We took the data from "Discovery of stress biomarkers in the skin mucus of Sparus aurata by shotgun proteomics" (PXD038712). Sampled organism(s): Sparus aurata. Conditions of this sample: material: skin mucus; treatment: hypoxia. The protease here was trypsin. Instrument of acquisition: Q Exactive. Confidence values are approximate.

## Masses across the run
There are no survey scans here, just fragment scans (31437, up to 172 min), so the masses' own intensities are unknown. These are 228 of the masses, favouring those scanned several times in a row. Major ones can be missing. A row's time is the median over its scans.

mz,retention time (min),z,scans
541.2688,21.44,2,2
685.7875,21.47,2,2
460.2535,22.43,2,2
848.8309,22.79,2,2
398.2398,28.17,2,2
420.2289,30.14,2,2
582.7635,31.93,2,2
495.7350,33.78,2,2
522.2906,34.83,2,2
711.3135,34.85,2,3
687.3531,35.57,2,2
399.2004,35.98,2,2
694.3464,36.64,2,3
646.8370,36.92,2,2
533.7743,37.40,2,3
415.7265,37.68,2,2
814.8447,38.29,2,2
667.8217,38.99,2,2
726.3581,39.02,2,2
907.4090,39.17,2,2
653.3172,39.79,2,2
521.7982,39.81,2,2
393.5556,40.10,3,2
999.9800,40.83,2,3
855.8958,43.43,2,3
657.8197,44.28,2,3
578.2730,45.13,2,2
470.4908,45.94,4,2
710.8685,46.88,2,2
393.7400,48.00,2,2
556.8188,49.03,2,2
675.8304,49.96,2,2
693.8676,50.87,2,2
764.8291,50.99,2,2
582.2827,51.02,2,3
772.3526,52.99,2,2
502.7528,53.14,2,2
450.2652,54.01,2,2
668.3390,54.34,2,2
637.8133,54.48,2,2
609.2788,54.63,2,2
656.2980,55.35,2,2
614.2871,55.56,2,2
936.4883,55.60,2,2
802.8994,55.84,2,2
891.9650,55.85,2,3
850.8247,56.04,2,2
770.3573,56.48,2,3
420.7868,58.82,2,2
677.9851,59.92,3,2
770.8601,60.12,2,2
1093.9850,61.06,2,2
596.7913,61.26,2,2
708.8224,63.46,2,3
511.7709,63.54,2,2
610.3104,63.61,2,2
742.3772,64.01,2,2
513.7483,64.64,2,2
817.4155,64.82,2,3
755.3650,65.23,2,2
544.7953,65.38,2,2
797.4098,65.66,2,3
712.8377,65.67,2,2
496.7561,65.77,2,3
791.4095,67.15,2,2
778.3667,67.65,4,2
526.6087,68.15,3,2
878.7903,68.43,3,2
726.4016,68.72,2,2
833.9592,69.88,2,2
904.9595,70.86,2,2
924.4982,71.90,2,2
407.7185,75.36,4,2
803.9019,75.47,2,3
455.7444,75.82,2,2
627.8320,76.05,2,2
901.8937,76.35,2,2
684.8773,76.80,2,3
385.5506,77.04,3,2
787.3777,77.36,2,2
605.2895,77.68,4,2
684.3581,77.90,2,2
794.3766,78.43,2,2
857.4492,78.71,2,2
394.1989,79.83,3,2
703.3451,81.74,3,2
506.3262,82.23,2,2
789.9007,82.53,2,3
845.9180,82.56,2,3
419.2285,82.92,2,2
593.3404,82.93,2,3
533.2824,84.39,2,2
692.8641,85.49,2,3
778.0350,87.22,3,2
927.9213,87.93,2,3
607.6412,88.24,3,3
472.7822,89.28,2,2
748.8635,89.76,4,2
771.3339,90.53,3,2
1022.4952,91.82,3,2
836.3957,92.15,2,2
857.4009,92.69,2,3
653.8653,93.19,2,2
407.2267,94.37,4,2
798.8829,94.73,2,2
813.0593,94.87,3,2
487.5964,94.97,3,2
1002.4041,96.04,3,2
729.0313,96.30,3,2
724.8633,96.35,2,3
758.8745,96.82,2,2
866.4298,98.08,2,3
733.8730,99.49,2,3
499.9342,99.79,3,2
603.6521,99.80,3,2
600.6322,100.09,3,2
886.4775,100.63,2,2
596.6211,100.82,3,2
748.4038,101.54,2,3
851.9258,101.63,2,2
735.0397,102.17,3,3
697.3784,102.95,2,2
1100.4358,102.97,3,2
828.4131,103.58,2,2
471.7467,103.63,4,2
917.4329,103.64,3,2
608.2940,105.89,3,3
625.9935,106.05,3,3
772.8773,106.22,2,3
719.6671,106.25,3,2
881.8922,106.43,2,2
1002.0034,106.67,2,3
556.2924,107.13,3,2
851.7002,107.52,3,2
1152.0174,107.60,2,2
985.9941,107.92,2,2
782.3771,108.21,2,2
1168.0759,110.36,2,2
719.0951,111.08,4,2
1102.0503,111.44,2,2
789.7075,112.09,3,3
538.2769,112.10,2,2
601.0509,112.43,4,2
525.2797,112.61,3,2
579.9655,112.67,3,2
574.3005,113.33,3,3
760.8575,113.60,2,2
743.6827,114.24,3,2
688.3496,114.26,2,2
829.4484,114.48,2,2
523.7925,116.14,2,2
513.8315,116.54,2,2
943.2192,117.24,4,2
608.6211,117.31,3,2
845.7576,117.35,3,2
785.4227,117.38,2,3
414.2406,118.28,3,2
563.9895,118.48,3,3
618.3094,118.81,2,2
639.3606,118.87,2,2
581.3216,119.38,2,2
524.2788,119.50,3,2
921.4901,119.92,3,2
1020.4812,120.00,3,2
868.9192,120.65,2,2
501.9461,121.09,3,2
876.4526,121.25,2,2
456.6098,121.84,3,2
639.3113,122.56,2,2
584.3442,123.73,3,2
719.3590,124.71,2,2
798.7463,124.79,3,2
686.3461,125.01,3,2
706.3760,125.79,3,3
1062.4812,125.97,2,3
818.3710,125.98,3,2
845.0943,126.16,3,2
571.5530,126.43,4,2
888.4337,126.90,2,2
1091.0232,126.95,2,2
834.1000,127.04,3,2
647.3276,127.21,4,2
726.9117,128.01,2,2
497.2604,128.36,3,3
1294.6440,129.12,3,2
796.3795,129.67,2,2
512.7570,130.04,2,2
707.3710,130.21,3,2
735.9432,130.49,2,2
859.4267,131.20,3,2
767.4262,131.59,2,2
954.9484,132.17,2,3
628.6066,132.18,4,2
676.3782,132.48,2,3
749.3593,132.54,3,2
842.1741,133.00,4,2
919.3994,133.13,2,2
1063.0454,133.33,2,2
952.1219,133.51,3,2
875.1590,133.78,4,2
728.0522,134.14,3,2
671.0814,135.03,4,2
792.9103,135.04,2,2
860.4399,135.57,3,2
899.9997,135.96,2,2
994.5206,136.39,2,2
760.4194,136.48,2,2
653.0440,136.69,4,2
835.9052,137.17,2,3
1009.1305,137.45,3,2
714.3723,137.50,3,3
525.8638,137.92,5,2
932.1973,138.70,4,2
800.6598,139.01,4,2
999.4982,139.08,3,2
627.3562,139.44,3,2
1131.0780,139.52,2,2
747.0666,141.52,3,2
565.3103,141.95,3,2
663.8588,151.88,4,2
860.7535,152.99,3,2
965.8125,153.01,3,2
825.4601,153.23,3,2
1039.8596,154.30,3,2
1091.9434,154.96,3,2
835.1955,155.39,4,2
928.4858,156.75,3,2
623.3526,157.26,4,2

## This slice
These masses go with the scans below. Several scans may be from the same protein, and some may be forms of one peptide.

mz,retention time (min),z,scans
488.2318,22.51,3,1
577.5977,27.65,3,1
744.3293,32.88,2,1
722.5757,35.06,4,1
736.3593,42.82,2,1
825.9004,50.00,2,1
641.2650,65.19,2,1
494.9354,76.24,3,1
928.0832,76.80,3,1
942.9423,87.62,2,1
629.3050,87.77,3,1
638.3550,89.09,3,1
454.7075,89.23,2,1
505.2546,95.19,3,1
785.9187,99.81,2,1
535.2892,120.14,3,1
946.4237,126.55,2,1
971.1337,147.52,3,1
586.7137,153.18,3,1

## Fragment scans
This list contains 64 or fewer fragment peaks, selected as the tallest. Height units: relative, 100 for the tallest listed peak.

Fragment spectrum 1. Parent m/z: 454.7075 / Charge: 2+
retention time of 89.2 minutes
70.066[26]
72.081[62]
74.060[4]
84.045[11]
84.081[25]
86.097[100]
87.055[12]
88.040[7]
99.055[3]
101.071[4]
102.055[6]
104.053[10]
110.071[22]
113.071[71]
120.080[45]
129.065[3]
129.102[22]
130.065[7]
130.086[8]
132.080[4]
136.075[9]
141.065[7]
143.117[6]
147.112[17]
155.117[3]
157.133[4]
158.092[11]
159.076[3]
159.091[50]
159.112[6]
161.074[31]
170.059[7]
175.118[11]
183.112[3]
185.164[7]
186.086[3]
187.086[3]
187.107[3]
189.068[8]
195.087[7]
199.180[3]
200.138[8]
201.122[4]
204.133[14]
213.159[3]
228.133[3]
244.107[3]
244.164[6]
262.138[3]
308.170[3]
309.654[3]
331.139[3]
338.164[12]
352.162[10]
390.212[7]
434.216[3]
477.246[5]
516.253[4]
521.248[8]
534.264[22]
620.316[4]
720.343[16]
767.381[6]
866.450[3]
Sequence: GMWGSWGK
Estimated probability: 0.99
Identified fragments:
159.091: Imm-W
161.074: a2
84.081: Imm-K-NH3
534.264: y5
129.102: y1-H2O
147.112: y1
720.343: y6
204.133: y2
352.162: y6-NH3²⁺
104.053: Imm-M
189.068: b2
130.086: y1-NH3
390.212: y3
477.246: y4
516.253: y5-H2O
331.139: int(WGS)
187.107: y2-NH3

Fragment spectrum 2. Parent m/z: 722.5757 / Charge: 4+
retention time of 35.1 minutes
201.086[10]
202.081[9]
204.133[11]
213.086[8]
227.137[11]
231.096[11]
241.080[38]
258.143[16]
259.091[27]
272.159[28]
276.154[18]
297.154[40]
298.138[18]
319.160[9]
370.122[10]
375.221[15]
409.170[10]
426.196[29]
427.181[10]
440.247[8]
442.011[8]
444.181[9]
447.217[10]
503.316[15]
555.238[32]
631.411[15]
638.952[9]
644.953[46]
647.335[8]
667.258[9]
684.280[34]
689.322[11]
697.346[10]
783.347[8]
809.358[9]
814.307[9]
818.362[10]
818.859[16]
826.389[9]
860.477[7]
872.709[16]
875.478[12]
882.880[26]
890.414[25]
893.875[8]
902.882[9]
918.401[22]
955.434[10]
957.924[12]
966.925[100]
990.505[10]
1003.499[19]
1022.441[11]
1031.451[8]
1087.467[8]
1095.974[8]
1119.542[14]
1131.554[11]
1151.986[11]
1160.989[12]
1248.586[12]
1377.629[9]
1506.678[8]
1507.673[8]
Sequence: TAVPAQEEEPAEEEEEEDEDKKVEK
Estimated probability: 0.99
Identified fragments:
966.925: y16²⁺
644.953: y16³⁺
297.154: int(PAQ)
241.080: int(EE-H2O)
684.280: int(PAQEEE)
555.238: int(PAQEE)
426.196: int(PAQE)
272.159: b3
259.091: int(EE)
882.880: y14²⁺
918.401: y15²⁺
276.154: y2
298.138: int(EPA)
258.143: y2-H2O
818.859: y13²⁺ iso1
872.709: y22³⁺
631.411: y5
503.316: y4
375.221: y3
1119.542: y9
957.924: y16-H2O²⁺
1248.586: y10
875.478: y7
231.096: int(EE-CO)
1151.986: y19-NH3²⁺
1022.441: y17-H2O²⁺
689.322: y11²⁺
818.362: y13²⁺
201.086: int(AE)
427.181: int(EEPA)
697.346: b7
955.434: b9
990.505: y8
1377.629: y11
826.389: b8
809.358: b8-NH3
440.247: b5
1507.673: y12 iso1
1095.974: y18²⁺
1506.678: y12
1031.451: y17²⁺

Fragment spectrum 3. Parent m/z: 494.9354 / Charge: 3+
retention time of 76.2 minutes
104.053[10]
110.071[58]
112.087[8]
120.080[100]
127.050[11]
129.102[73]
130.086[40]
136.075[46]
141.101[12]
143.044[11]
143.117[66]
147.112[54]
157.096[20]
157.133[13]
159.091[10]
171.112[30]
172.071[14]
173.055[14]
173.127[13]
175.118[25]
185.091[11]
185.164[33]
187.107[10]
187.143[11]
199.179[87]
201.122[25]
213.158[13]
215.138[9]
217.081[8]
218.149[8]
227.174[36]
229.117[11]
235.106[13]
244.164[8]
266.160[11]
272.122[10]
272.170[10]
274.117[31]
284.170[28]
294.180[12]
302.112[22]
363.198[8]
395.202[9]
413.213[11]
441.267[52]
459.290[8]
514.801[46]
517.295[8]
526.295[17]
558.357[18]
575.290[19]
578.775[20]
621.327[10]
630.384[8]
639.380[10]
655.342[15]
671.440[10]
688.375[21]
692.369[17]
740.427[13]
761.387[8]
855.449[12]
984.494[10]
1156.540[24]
Sequence: ILVGDEDTLLEHK at M+1
Estimated probability: 0.99
Identified fragments:
199.179: a2
129.102: y1-H2O
110.071: Imm-H
147.112: y1
130.086: y1-NH3
227.174: b2
284.170: y2
1156.540: y10
578.775: y10²⁺
526.295: y4
740.427: y6
855.449: y7
266.160: y2-H2O
413.213: y3
984.494: y8
272.122: int(VGD)
639.380: y5
395.202: y3-H2O

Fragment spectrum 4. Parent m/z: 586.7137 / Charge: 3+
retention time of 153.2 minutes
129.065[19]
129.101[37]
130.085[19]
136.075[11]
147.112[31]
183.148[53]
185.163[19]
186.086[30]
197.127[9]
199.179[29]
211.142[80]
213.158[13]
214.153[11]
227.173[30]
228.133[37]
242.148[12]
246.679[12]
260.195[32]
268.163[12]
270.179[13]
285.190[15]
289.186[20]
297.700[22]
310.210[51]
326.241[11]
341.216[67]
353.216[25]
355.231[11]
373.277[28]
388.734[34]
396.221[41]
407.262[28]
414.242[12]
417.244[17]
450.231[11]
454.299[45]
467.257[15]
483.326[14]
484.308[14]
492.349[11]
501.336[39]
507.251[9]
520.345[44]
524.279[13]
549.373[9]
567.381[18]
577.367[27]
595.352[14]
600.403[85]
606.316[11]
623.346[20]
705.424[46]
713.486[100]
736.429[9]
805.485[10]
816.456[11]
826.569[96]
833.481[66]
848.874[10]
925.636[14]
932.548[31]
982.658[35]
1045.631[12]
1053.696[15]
Sequence: PLVPLGQAGVLLVQILK
Estimated probability: 0.99
Identified fragments:
713.486: y6
826.569: y7
600.403: y5
211.142: b2
341.216: int(LVQ)
833.481: b9
183.148: a2
310.210: b3
705.424: b7
454.299: int(LLVQ)
520.345: b5
396.221: int(PLGQ)
501.336: y4
228.133: int(VQ)
129.101: y1-H2O
982.658: y9
260.195: y2
932.548: b10
147.112: y1
227.173: int(LL)
186.086: int(GQ)
199.179: int(LL-CO)
373.277: y3
407.262: b4
577.367: b6
130.085: y1-NH3
129.065: int(AG)
185.163: int(LV-CO)
467.257: int(PLGQA)
1053.696: y10
925.636: y8
484.308: y4-NH3
483.326: y4-H2O
524.279: int(PLGQAG)
270.179: int(GVL)
213.158: int(LV)
242.148: int(QI)
268.163: int(PLG)
1045.631: b11
816.456: b9-NH3
492.349: a5
214.153: int(QI-CO)
355.231: int(QIL)
326.241: int(VLL)
805.485: a9
197.127: int(VP)
549.373: a6

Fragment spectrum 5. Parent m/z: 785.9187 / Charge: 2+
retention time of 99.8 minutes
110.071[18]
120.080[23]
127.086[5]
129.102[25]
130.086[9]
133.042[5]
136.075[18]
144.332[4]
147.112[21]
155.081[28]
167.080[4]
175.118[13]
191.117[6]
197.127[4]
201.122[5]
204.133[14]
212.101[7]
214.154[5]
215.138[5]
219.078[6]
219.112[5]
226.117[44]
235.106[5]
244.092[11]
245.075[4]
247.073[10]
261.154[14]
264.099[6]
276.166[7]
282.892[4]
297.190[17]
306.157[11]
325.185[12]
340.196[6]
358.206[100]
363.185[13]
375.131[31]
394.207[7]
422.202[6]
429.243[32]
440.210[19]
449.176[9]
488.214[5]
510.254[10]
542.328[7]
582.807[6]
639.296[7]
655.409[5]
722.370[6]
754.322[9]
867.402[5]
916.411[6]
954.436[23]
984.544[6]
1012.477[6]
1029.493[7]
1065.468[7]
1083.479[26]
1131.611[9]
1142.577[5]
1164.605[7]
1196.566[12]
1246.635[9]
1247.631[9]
Sequence: PGAVDFSNQLLAPGGK
Estimated probability: 0.99
Identified fragments:
358.206: y4
226.117: b3
429.243: y5
155.081: b2
129.102: y1-H2O
120.080: Imm-F
147.112: y1
440.210: b5
297.190: a4
204.133: y2
261.154: y3
325.185: b4
1247.631: y12 iso1
130.086: y1-NH3
1246.635: y12
1131.611: y11
212.101: int(PGG)
542.328: y6
1029.493: b10
984.544: y10
340.196: y4-H2O
916.411: b9
1012.477: b10-NH3
422.202: b5-H2O
1142.577: b11
127.086: a2
655.409: y7
235.106: int(FS)

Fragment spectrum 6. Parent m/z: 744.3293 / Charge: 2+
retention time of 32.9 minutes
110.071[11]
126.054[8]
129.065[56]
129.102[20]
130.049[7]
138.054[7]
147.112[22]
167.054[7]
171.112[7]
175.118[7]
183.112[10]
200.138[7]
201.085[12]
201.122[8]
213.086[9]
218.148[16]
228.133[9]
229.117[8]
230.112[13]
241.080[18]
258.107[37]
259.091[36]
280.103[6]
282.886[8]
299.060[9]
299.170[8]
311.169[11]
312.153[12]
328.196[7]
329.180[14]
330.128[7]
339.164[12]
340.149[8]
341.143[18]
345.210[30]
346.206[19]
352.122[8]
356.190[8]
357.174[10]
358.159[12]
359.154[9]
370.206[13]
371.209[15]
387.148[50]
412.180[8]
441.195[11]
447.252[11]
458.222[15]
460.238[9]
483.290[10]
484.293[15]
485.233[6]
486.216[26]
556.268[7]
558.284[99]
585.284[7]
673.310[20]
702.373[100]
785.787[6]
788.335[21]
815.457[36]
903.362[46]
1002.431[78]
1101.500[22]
Sequence: GAEEVVDDDPDQAK
Estimated probability: 0.99
Identified fragments:
558.284: y5
1002.431: y9
129.065: b2
387.148: b4
903.362: y8
258.107: b3
259.091: int(EE)
486.216: b5
147.112: y1
1101.500: y10
788.335: y7
129.102: y1-H2O
673.310: y6
346.206: y3
241.080: int(EE-H2O)
341.143: int(PDQ)
218.148: y2
458.222: a5
329.180: y3-NH3
230.112: a3
358.159: int(EEV)
201.085: int(AE)
213.086: int(DP)
359.154: a4
412.180: int(PDQA)
340.149: int(EEV-H2O)
229.117: int(EV)
201.122: y2-NH3
330.128: int(AEE)
328.196: y3-H2O
585.284: b6
200.138: y2-H2O

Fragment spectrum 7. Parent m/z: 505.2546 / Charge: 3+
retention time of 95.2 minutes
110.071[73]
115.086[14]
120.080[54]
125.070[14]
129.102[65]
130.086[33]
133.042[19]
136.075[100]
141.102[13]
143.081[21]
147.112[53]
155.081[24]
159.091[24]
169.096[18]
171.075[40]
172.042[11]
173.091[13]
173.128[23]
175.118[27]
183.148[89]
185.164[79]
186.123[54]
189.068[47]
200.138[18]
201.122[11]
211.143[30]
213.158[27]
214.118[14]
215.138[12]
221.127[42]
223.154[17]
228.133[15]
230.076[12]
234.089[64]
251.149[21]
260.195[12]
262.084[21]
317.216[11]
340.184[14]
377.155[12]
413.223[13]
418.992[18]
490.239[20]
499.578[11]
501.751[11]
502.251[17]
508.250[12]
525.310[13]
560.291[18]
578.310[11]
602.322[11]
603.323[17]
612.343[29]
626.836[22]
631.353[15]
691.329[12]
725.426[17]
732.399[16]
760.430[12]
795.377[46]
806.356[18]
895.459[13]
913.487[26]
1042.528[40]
Sequence: C[Carbamidomethyl]TPIEGMLSHQLK
Estimated probability: 0.99
Identified fragments:
110.071: Imm-H
129.102: y1-H2O
234.089: a2
147.112: y1
1042.528: y9
130.086: y1-NH3
612.343: y5
913.487: y8
626.836: y11²⁺
262.084: b2
133.042: a1
725.426: y6
340.184: int(PIE)
525.310: y4
260.195: y2
499.578: precursor-NH3³⁺
578.310: y10²⁺

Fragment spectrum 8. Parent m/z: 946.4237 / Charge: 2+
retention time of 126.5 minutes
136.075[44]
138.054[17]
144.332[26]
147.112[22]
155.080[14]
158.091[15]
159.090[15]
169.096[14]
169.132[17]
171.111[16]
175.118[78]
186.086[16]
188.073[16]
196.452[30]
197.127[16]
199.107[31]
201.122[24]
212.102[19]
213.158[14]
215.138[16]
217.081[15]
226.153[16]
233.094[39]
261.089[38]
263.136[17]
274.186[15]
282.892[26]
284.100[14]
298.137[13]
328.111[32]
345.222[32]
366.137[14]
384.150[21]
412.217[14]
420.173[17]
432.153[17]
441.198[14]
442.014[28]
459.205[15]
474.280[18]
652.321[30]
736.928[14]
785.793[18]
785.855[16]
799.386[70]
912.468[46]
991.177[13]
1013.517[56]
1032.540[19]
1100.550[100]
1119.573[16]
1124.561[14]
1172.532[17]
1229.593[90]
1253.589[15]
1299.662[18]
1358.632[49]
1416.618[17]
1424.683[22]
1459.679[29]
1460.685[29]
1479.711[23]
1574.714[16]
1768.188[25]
Sequence: unidentified

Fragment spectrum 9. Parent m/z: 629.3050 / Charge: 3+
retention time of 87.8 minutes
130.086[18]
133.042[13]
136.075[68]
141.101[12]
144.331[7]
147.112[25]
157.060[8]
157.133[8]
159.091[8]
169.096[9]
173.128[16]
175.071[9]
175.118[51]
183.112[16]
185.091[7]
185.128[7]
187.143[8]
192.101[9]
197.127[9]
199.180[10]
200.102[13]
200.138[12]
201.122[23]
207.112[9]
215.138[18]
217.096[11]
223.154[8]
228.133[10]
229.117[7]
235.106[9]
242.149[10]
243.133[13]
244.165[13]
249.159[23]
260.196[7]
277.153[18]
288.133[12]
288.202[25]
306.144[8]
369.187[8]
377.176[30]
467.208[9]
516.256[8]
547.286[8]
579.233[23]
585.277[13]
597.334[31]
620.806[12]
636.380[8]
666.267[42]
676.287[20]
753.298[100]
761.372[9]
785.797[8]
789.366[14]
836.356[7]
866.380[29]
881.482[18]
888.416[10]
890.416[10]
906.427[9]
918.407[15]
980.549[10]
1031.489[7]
Sequence: FSALQQSGSLLSSSDSDR at M+1
Estimated probability: 0.99
Identified fragments:
753.298: y7
175.118: y1
666.267: y6
377.176: y3
866.380: y8
579.233: y5
288.133: b3-H2O
217.096: b2-H2O
888.416: b9-H2O
207.112: a2
235.106: b2
906.427: b9
306.144: b3
547.286: b5

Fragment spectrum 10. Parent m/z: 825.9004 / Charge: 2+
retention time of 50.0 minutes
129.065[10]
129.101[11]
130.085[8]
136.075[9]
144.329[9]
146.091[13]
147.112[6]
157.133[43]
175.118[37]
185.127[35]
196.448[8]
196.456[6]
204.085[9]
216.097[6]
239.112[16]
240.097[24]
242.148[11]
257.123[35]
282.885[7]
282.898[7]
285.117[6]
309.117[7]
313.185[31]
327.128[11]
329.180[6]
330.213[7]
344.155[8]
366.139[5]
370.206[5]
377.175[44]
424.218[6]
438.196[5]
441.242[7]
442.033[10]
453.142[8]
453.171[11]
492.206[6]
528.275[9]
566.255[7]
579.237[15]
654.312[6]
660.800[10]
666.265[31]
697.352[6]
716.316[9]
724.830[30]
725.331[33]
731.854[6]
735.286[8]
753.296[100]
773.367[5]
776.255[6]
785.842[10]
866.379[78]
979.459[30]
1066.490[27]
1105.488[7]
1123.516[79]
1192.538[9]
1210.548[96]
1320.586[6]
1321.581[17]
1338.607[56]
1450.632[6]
Sequence: ALQQSGSLLSSSDSDR
Estimated probability: 0.99
Identified fragments:
753.296: y7
1210.548: y12
1123.516: y11
866.379: y8
1338.607: y13
377.175: y3
157.133: a2
175.118: y1
257.123: int(QQ)
185.127: b2
725.331: y14-H2O²⁺ iso1
666.265: y6
313.185: b3
979.459: y9
724.830: y14-H2O²⁺
1066.490: y10
1321.581: y13-NH3
579.237: y5
242.148: int(LQ)
660.800: y13-H2O²⁺
1192.538: y12-H2O
528.275: b5
735.286: y7-H2O
344.155: int(QQS)
441.242: b4
424.218: b4-NH3
216.097: int(QS)
1320.586: y13-H2O
654.312: b7-H2O
492.206: y4
370.206: int(LQQ)

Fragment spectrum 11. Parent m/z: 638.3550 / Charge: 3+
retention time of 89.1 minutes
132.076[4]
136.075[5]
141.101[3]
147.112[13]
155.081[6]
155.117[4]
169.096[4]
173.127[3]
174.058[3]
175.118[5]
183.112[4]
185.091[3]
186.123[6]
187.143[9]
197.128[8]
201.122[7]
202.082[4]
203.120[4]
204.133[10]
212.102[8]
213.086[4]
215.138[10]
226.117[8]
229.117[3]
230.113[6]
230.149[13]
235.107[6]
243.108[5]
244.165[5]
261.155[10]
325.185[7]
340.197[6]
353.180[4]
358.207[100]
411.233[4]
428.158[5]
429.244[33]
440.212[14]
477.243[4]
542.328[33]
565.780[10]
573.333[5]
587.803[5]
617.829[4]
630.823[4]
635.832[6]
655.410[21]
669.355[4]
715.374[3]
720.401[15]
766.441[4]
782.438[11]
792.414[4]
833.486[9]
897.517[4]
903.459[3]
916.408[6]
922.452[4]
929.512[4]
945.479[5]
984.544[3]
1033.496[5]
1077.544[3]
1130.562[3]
Relative to scan 5, the neutral mass is about 342.22 Da heavier. Recurring here: that scan's y1, y2, y3, y4, y5, y6, y7 and y10. Moved by the same mass: scan 5's b5 to 782.438 (b8 here).
Sequence: ITKPGAVDFSNQLLAPGGK
Estimated probability: 0.99
Identified fragments:
358.207: y4
542.328: y6
429.244: y5
655.410: y7
440.212: int(PGAVD)
147.112: y1
230.149: int(TK)
782.438: b8
204.133: y2
261.155: y3
215.138: b2
187.143: a2
212.102: int(PGG)
197.128: b2-H2O
226.117: int(PGA)
325.185: int(PGAV)
186.123: y2-H2O
340.197: y4-H2O
155.081: int(PG)
235.107: int(FS)
243.108: int(NQ)
169.096: int(AP)
897.517: y9
766.441: y8-NH3
929.512: b9
202.082: int(SN)
984.544: y10
141.101: int(AP-CO)

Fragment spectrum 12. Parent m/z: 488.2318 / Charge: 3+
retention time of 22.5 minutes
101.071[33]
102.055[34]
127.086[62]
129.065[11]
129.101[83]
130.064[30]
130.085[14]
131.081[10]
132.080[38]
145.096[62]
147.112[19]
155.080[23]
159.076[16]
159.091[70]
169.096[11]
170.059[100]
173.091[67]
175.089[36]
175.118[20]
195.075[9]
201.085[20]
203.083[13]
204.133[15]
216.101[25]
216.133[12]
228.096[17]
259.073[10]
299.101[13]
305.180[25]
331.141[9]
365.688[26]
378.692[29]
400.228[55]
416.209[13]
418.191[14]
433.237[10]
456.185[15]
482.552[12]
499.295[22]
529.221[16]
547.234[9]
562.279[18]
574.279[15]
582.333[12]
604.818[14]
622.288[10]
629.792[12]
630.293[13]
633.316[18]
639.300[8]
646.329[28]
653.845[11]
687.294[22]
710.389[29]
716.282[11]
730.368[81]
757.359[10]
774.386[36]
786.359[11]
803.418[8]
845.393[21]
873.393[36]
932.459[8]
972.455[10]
Sequence: WESSKDPAEQTGK
Estimated probability: 0.99
Identified fragments:
129.101: y1-H2O
730.368: y7
159.091: Imm-W
102.055: Imm-E
101.071: Imm-Q
365.688: y7²⁺
305.180: y3
845.393: y8
147.112: y1
562.279: y5
633.316: y6
574.279: y11²⁺
204.133: y2
130.085: y1-NH3
418.191: int(SSKD)
630.293: y12-NH3²⁺
416.209: y4-NH3
482.552: precursor-NH3³⁺
629.792: y12-H2O²⁺
716.282: b6-NH3
433.237: y4
Likely co-fragmented peptide: AMQM[Oxidation]VPQR (2+), giving y1 175.118, b2 203.083, b3 331.141, y3 400.228, y4 499.295, y5 646.329, y6 774.386

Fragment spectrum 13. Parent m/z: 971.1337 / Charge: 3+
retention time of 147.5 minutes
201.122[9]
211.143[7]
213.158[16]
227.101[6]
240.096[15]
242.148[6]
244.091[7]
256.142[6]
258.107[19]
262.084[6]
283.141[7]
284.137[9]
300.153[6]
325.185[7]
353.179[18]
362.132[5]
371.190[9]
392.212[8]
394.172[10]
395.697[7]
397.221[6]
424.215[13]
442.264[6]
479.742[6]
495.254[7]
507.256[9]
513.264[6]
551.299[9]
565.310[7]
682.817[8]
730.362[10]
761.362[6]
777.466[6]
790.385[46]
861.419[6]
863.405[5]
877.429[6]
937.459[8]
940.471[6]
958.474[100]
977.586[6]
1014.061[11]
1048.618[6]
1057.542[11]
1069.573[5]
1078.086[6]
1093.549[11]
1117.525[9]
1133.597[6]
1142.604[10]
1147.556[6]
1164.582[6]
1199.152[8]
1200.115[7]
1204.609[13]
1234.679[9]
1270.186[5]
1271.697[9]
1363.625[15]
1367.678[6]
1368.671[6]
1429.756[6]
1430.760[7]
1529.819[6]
Sequence: IVSSASTDLQDYTYYFVPAPWLSC[Carbamidomethyl]K
Estimated probability: 0.90
Identified fragments:
958.474: y8
790.385: y6
213.158: b2
1363.625: b13-H2O
1204.609: y10
1057.542: y9
394.172: y3
284.137: int(PW)
1117.525: b11
201.122: int(LS)
507.256: y4
244.091: int(QD)
395.697: y6²⁺
565.310: int(PAPWL)
861.419: y7
242.148: int(LQ)
761.362: b8
940.471: y8-H2O
397.221: int(PWL)
256.142: int(PW-CO)
1368.671: y11 iso1
1367.678: y11
479.742: y8²⁺

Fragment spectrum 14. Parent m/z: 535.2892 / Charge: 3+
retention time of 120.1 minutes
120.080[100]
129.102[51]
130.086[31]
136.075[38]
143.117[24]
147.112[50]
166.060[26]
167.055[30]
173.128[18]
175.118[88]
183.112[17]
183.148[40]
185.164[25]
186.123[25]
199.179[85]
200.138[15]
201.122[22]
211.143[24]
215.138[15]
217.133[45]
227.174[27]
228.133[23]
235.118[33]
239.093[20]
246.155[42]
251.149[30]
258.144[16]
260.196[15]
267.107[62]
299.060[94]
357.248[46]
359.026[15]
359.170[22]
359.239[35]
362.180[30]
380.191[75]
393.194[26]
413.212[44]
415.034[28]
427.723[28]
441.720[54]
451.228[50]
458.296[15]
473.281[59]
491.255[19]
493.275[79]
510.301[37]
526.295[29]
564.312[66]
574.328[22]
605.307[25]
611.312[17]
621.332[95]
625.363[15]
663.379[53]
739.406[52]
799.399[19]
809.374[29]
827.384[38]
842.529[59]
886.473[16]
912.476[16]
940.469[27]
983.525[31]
Sequence: HELLQPFNVLHEK
Estimated probability: 0.99
Identified fragments:
120.080: Imm-F
621.332: b5
493.275: b4
380.191: b3
267.107: b2
739.406: y6
129.102: y1-H2O
147.112: y1
413.212: y3
130.086: y1-NH3
983.525: y8
362.180: b3-H2O
526.295: y4
359.170: int(PFN)
258.144: y2-H2O
886.473: y7
625.363: y5

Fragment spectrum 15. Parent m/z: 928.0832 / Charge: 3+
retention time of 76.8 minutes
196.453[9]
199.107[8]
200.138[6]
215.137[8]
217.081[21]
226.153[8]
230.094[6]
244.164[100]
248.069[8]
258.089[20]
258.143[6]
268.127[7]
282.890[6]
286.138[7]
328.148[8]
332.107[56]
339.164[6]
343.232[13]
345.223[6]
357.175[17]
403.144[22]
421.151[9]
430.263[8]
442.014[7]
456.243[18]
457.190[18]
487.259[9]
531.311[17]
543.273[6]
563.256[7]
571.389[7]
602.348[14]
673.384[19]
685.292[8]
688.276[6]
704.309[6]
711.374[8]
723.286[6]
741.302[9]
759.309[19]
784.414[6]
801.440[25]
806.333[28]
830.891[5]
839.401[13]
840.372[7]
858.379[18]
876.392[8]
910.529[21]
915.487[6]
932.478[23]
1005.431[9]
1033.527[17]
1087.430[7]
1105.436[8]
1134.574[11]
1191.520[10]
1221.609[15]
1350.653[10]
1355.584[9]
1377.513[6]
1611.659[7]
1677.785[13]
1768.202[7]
Sequence: SEDAPSTAVSC[Carbamidomethyl]PTEESTTMQAATSVPK
Estimated probability: 0.99
Identified fragments:
244.164: y2
332.107: b3
801.440: y8
932.478: y9
403.144: b4
217.081: b2
258.089: int(C[Carbamidomethyl]P)
759.309: b8
673.384: y7
457.190: int(PTEE)
456.243: int(PSTAV)
858.379: b9
1033.527: y10
357.175: int(APST)
531.311: y5
1221.609: y12
602.348: y6
1677.785: y16
343.232: y3
839.401: y16²⁺
1134.574: y11
1350.653: y13
741.302: b8-H2O
430.263: y4
199.107: int(PT)
328.148: int(PTE)
248.069: int(SC[Carbamidomethyl])
1105.436: b11
226.153: y2-H2O
268.127: int(PST-H2O)
286.138: int(PST)
840.372: b9-H2O
1087.430: b11-H2O
230.094: int(C[Carbamidomethyl]P-CO)
784.414: y8-NH3
258.143: int(AVS)
543.273: int(PSTAVS)
688.276: b7
830.891: y16-NH3²⁺

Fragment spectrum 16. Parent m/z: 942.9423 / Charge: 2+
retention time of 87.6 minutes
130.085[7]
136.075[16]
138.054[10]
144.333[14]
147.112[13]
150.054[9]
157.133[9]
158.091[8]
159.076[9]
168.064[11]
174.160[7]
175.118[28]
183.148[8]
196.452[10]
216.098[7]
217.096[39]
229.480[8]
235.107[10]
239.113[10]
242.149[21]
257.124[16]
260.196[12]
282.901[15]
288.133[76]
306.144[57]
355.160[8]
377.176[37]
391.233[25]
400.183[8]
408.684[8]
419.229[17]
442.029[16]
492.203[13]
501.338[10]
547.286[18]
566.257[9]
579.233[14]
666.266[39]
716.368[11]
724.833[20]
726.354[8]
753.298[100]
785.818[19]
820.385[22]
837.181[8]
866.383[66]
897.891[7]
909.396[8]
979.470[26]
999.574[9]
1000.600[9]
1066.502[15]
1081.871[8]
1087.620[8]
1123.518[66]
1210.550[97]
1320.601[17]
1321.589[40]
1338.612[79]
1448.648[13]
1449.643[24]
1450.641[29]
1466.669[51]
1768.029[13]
Relative to scan 10, this peptide measures about 234.08 Da heavier. Shared peaks include scan 10's y6, y7, y8, y9, y10, y11, y12 and y13.
Sequence: FSALQQSGSLLSSSDSDR
Estimated probability: 0.90
Identified fragments:
753.298: y7
1210.550: y12
1338.612: y13
288.133: b3-H2O
866.383: y8
1123.518: y11
306.144: b3
1466.669: y14
1321.589: y13-NH3
666.266: y6
217.096: b2-H2O
377.176: y3
1450.641: y14-NH3 iso1
175.118: y1
979.470: y9
391.233: a4
1449.643: y14-NH3
242.149: int(LQ)
724.833: y14-H2O²⁺
547.286: b5
1320.601: y13-H2O
419.229: b4
257.124: int(QQ)
1066.502: y10
579.233: y5
492.203: y4
1448.648: y14-H2O
235.107: b2
159.076: int(SA)
158.091: y1-NH3
216.098: int(QS)

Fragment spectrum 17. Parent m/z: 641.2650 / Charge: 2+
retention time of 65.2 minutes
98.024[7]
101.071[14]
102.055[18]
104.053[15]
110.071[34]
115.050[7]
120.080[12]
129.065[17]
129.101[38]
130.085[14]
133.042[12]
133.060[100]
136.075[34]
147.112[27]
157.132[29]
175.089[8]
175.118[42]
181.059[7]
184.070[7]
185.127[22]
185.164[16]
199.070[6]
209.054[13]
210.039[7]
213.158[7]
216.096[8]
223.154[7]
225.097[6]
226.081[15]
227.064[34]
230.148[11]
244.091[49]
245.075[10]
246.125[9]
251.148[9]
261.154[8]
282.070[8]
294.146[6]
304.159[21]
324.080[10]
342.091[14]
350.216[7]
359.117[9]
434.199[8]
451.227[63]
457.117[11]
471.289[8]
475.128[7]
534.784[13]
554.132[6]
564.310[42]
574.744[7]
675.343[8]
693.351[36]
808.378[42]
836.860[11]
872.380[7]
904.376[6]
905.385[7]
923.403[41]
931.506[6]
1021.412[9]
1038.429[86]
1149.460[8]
Sequence: DQDDDEIFER
Estimated probability: 0.99
Identified fragments:
1038.429: y8
451.227: y3
244.091: b2
564.310: y4
175.118: y1
808.378: y6
923.403: y7
693.351: y5
227.064: b2-NH3
304.159: y2
102.055: Imm-E
226.081: b2-H2O
101.071: Imm-Q
342.091: b3-NH3
120.080: Imm-F
457.117: b4-NH3
245.075: int(DE)
359.117: b3
1021.412: y8-NH3
216.096: a2
1149.460: y9-NH3
675.343: y5-H2O
434.199: y3-NH3
574.744: y9-H2O²⁺
475.128: int(DDDE)
905.385: y7-H2O

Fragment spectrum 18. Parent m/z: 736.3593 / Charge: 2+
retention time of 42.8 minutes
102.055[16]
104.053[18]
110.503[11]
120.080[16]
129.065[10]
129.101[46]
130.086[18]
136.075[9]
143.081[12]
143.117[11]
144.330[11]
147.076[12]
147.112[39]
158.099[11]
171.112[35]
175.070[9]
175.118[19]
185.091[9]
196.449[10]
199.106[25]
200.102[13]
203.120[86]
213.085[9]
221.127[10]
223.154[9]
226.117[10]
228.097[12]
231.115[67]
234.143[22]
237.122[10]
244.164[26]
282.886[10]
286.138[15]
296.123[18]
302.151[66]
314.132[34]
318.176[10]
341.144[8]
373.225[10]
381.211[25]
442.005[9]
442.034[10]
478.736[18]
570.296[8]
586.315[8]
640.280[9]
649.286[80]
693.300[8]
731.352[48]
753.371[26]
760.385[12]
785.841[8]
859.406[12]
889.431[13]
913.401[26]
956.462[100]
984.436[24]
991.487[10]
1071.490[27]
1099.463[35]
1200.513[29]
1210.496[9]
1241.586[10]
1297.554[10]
Sequence: MVAVDPGAPTEQEK
Estimated probability: 0.99
Identified fragments:
956.462: y9
203.120: a2
231.115: b2
302.151: b3
731.352: y6
129.101: y1-H2O
147.112: y1
1071.490: y10
104.053: Imm-M
130.086: y1-NH3
478.736: y9²⁺
102.055: Imm-E
286.138: int(AVD)
859.406: y8
1241.586: y12
226.117: int(PGA)
341.144: int(DPGA)

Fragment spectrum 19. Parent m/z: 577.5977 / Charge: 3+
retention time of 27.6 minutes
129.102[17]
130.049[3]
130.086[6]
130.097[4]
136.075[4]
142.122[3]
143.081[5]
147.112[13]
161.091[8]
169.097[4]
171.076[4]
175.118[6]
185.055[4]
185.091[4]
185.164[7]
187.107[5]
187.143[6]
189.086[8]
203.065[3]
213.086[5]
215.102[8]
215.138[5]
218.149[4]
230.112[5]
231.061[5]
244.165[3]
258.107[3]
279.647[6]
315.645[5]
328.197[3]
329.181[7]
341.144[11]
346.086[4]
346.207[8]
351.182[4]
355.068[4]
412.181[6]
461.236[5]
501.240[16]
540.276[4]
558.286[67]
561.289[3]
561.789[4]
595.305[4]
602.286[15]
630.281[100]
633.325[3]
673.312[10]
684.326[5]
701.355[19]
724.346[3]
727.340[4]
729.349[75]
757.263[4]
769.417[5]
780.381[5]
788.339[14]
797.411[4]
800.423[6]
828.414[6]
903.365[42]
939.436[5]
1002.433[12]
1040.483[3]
Against scan 6, the neutral mass is about 243.13 Da heavier. Shared peaks include that scan's y1, y2, y3, y5, y6, y7, y8 and y9. Moved by the same mass: that scan's b3 to 501.240 (b5 here), b4 to 630.281 (b6 here), b5 to 729.349 (b7 here), b6 to 828.414 (b8 here).
Sequence: SRGAEEVVDDDPDQAK
Estimated probability: 0.99
Identified fragments:
630.281: b6
729.349: b7
558.286: y5
903.365: y8
701.355: a7
129.102: y1-H2O
501.240: b5
602.286: a6
788.339: y7
147.112: y1
1002.433: y9
341.144: int(PDQ)
673.312: y6
346.207: y3
215.102: int(VD)
329.181: y3-NH3
828.414: b8
412.181: int(PDQA)
130.086: y1-NH3
800.423: a8
279.647: y5²⁺
213.086: int(DP)
231.061: int(DD)
187.107: int(VD-CO)
315.645: b6²⁺
461.236: y4
218.149: y2
540.276: y5-H2O
185.091: int(DP-CO)
346.086: int(DDD)
328.197: y3-H2O
203.065: int(DD-CO)
258.107: int(GAE)

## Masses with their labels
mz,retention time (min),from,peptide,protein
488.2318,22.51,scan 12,WESSKDPAEQTGK,EIF4G1
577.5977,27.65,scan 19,SRGAEEVVDDDPDQAK,EIF4G1
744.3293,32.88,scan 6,GAEEVVDDDPDQAK,EIF4G1
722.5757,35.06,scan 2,TAVPAQEEEPAEEEEEEDEDKKVEK,EIF4G1
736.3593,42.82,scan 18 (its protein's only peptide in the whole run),MVAVDPGAPTEQEK,ITPKC (rests on one peptide)
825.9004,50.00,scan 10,ALQQSGSLLSSSDSDR,EIF4G1
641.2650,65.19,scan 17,DQDDDEIFER,EIF4G1
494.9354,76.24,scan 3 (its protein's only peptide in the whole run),ILVGDEDTLLEHK at M+1,NUP85 (rests on one peptide)
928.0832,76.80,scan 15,SEDAPSTAVSC[Carbamidomethyl]PTEESTTMQAATSVPK,EIF4G1
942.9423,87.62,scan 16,FSALQQSGSLLSSSDSDR,EIF4G1
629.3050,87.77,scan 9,FSALQQSGSLLSSSDSDR at M+1,EIF4G1
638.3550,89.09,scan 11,ITKPGAVDFSNQLLAPGGK,EIF4G1
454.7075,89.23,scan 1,GMWGSWGK,EIF4G1
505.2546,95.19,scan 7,C[Carbamidomethyl]TPIEGMLSHQLK,pa2g4b
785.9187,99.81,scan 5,PGAVDFSNQLLAPGGK,EIF4G1
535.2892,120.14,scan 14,HELLQPFNVLHEK,pa2g4b
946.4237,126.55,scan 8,unknown,-
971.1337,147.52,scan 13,IVSSASTDLQDYTYYFVPAPWLSC[Carbamidomethyl]K,AP2A1
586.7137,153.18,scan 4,PLVPLGQAGVLLVQILK,EIF4G1

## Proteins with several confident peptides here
- Scans 1, 2, 4, 5, 6, 9, 10, 11, 12, 15, 16, 17 and 19: 12 peptides of Eukaryotic translation initiation factor 4 gamma, 1a (EIF4G1, A0A671UT41). These scans cover residues 592-616, 624-650, 869-884, 982-991, 1219-1245, 1273-1290, 1554-1570 and 1755-1767 of its 1791 residues.
- Scans 7 and 14: 2 peptides of Proliferation-associated 2G4, b (pa2g4b, A0A671VN43). These scans cover residues 179-191 and 299-311 of its 392 residues.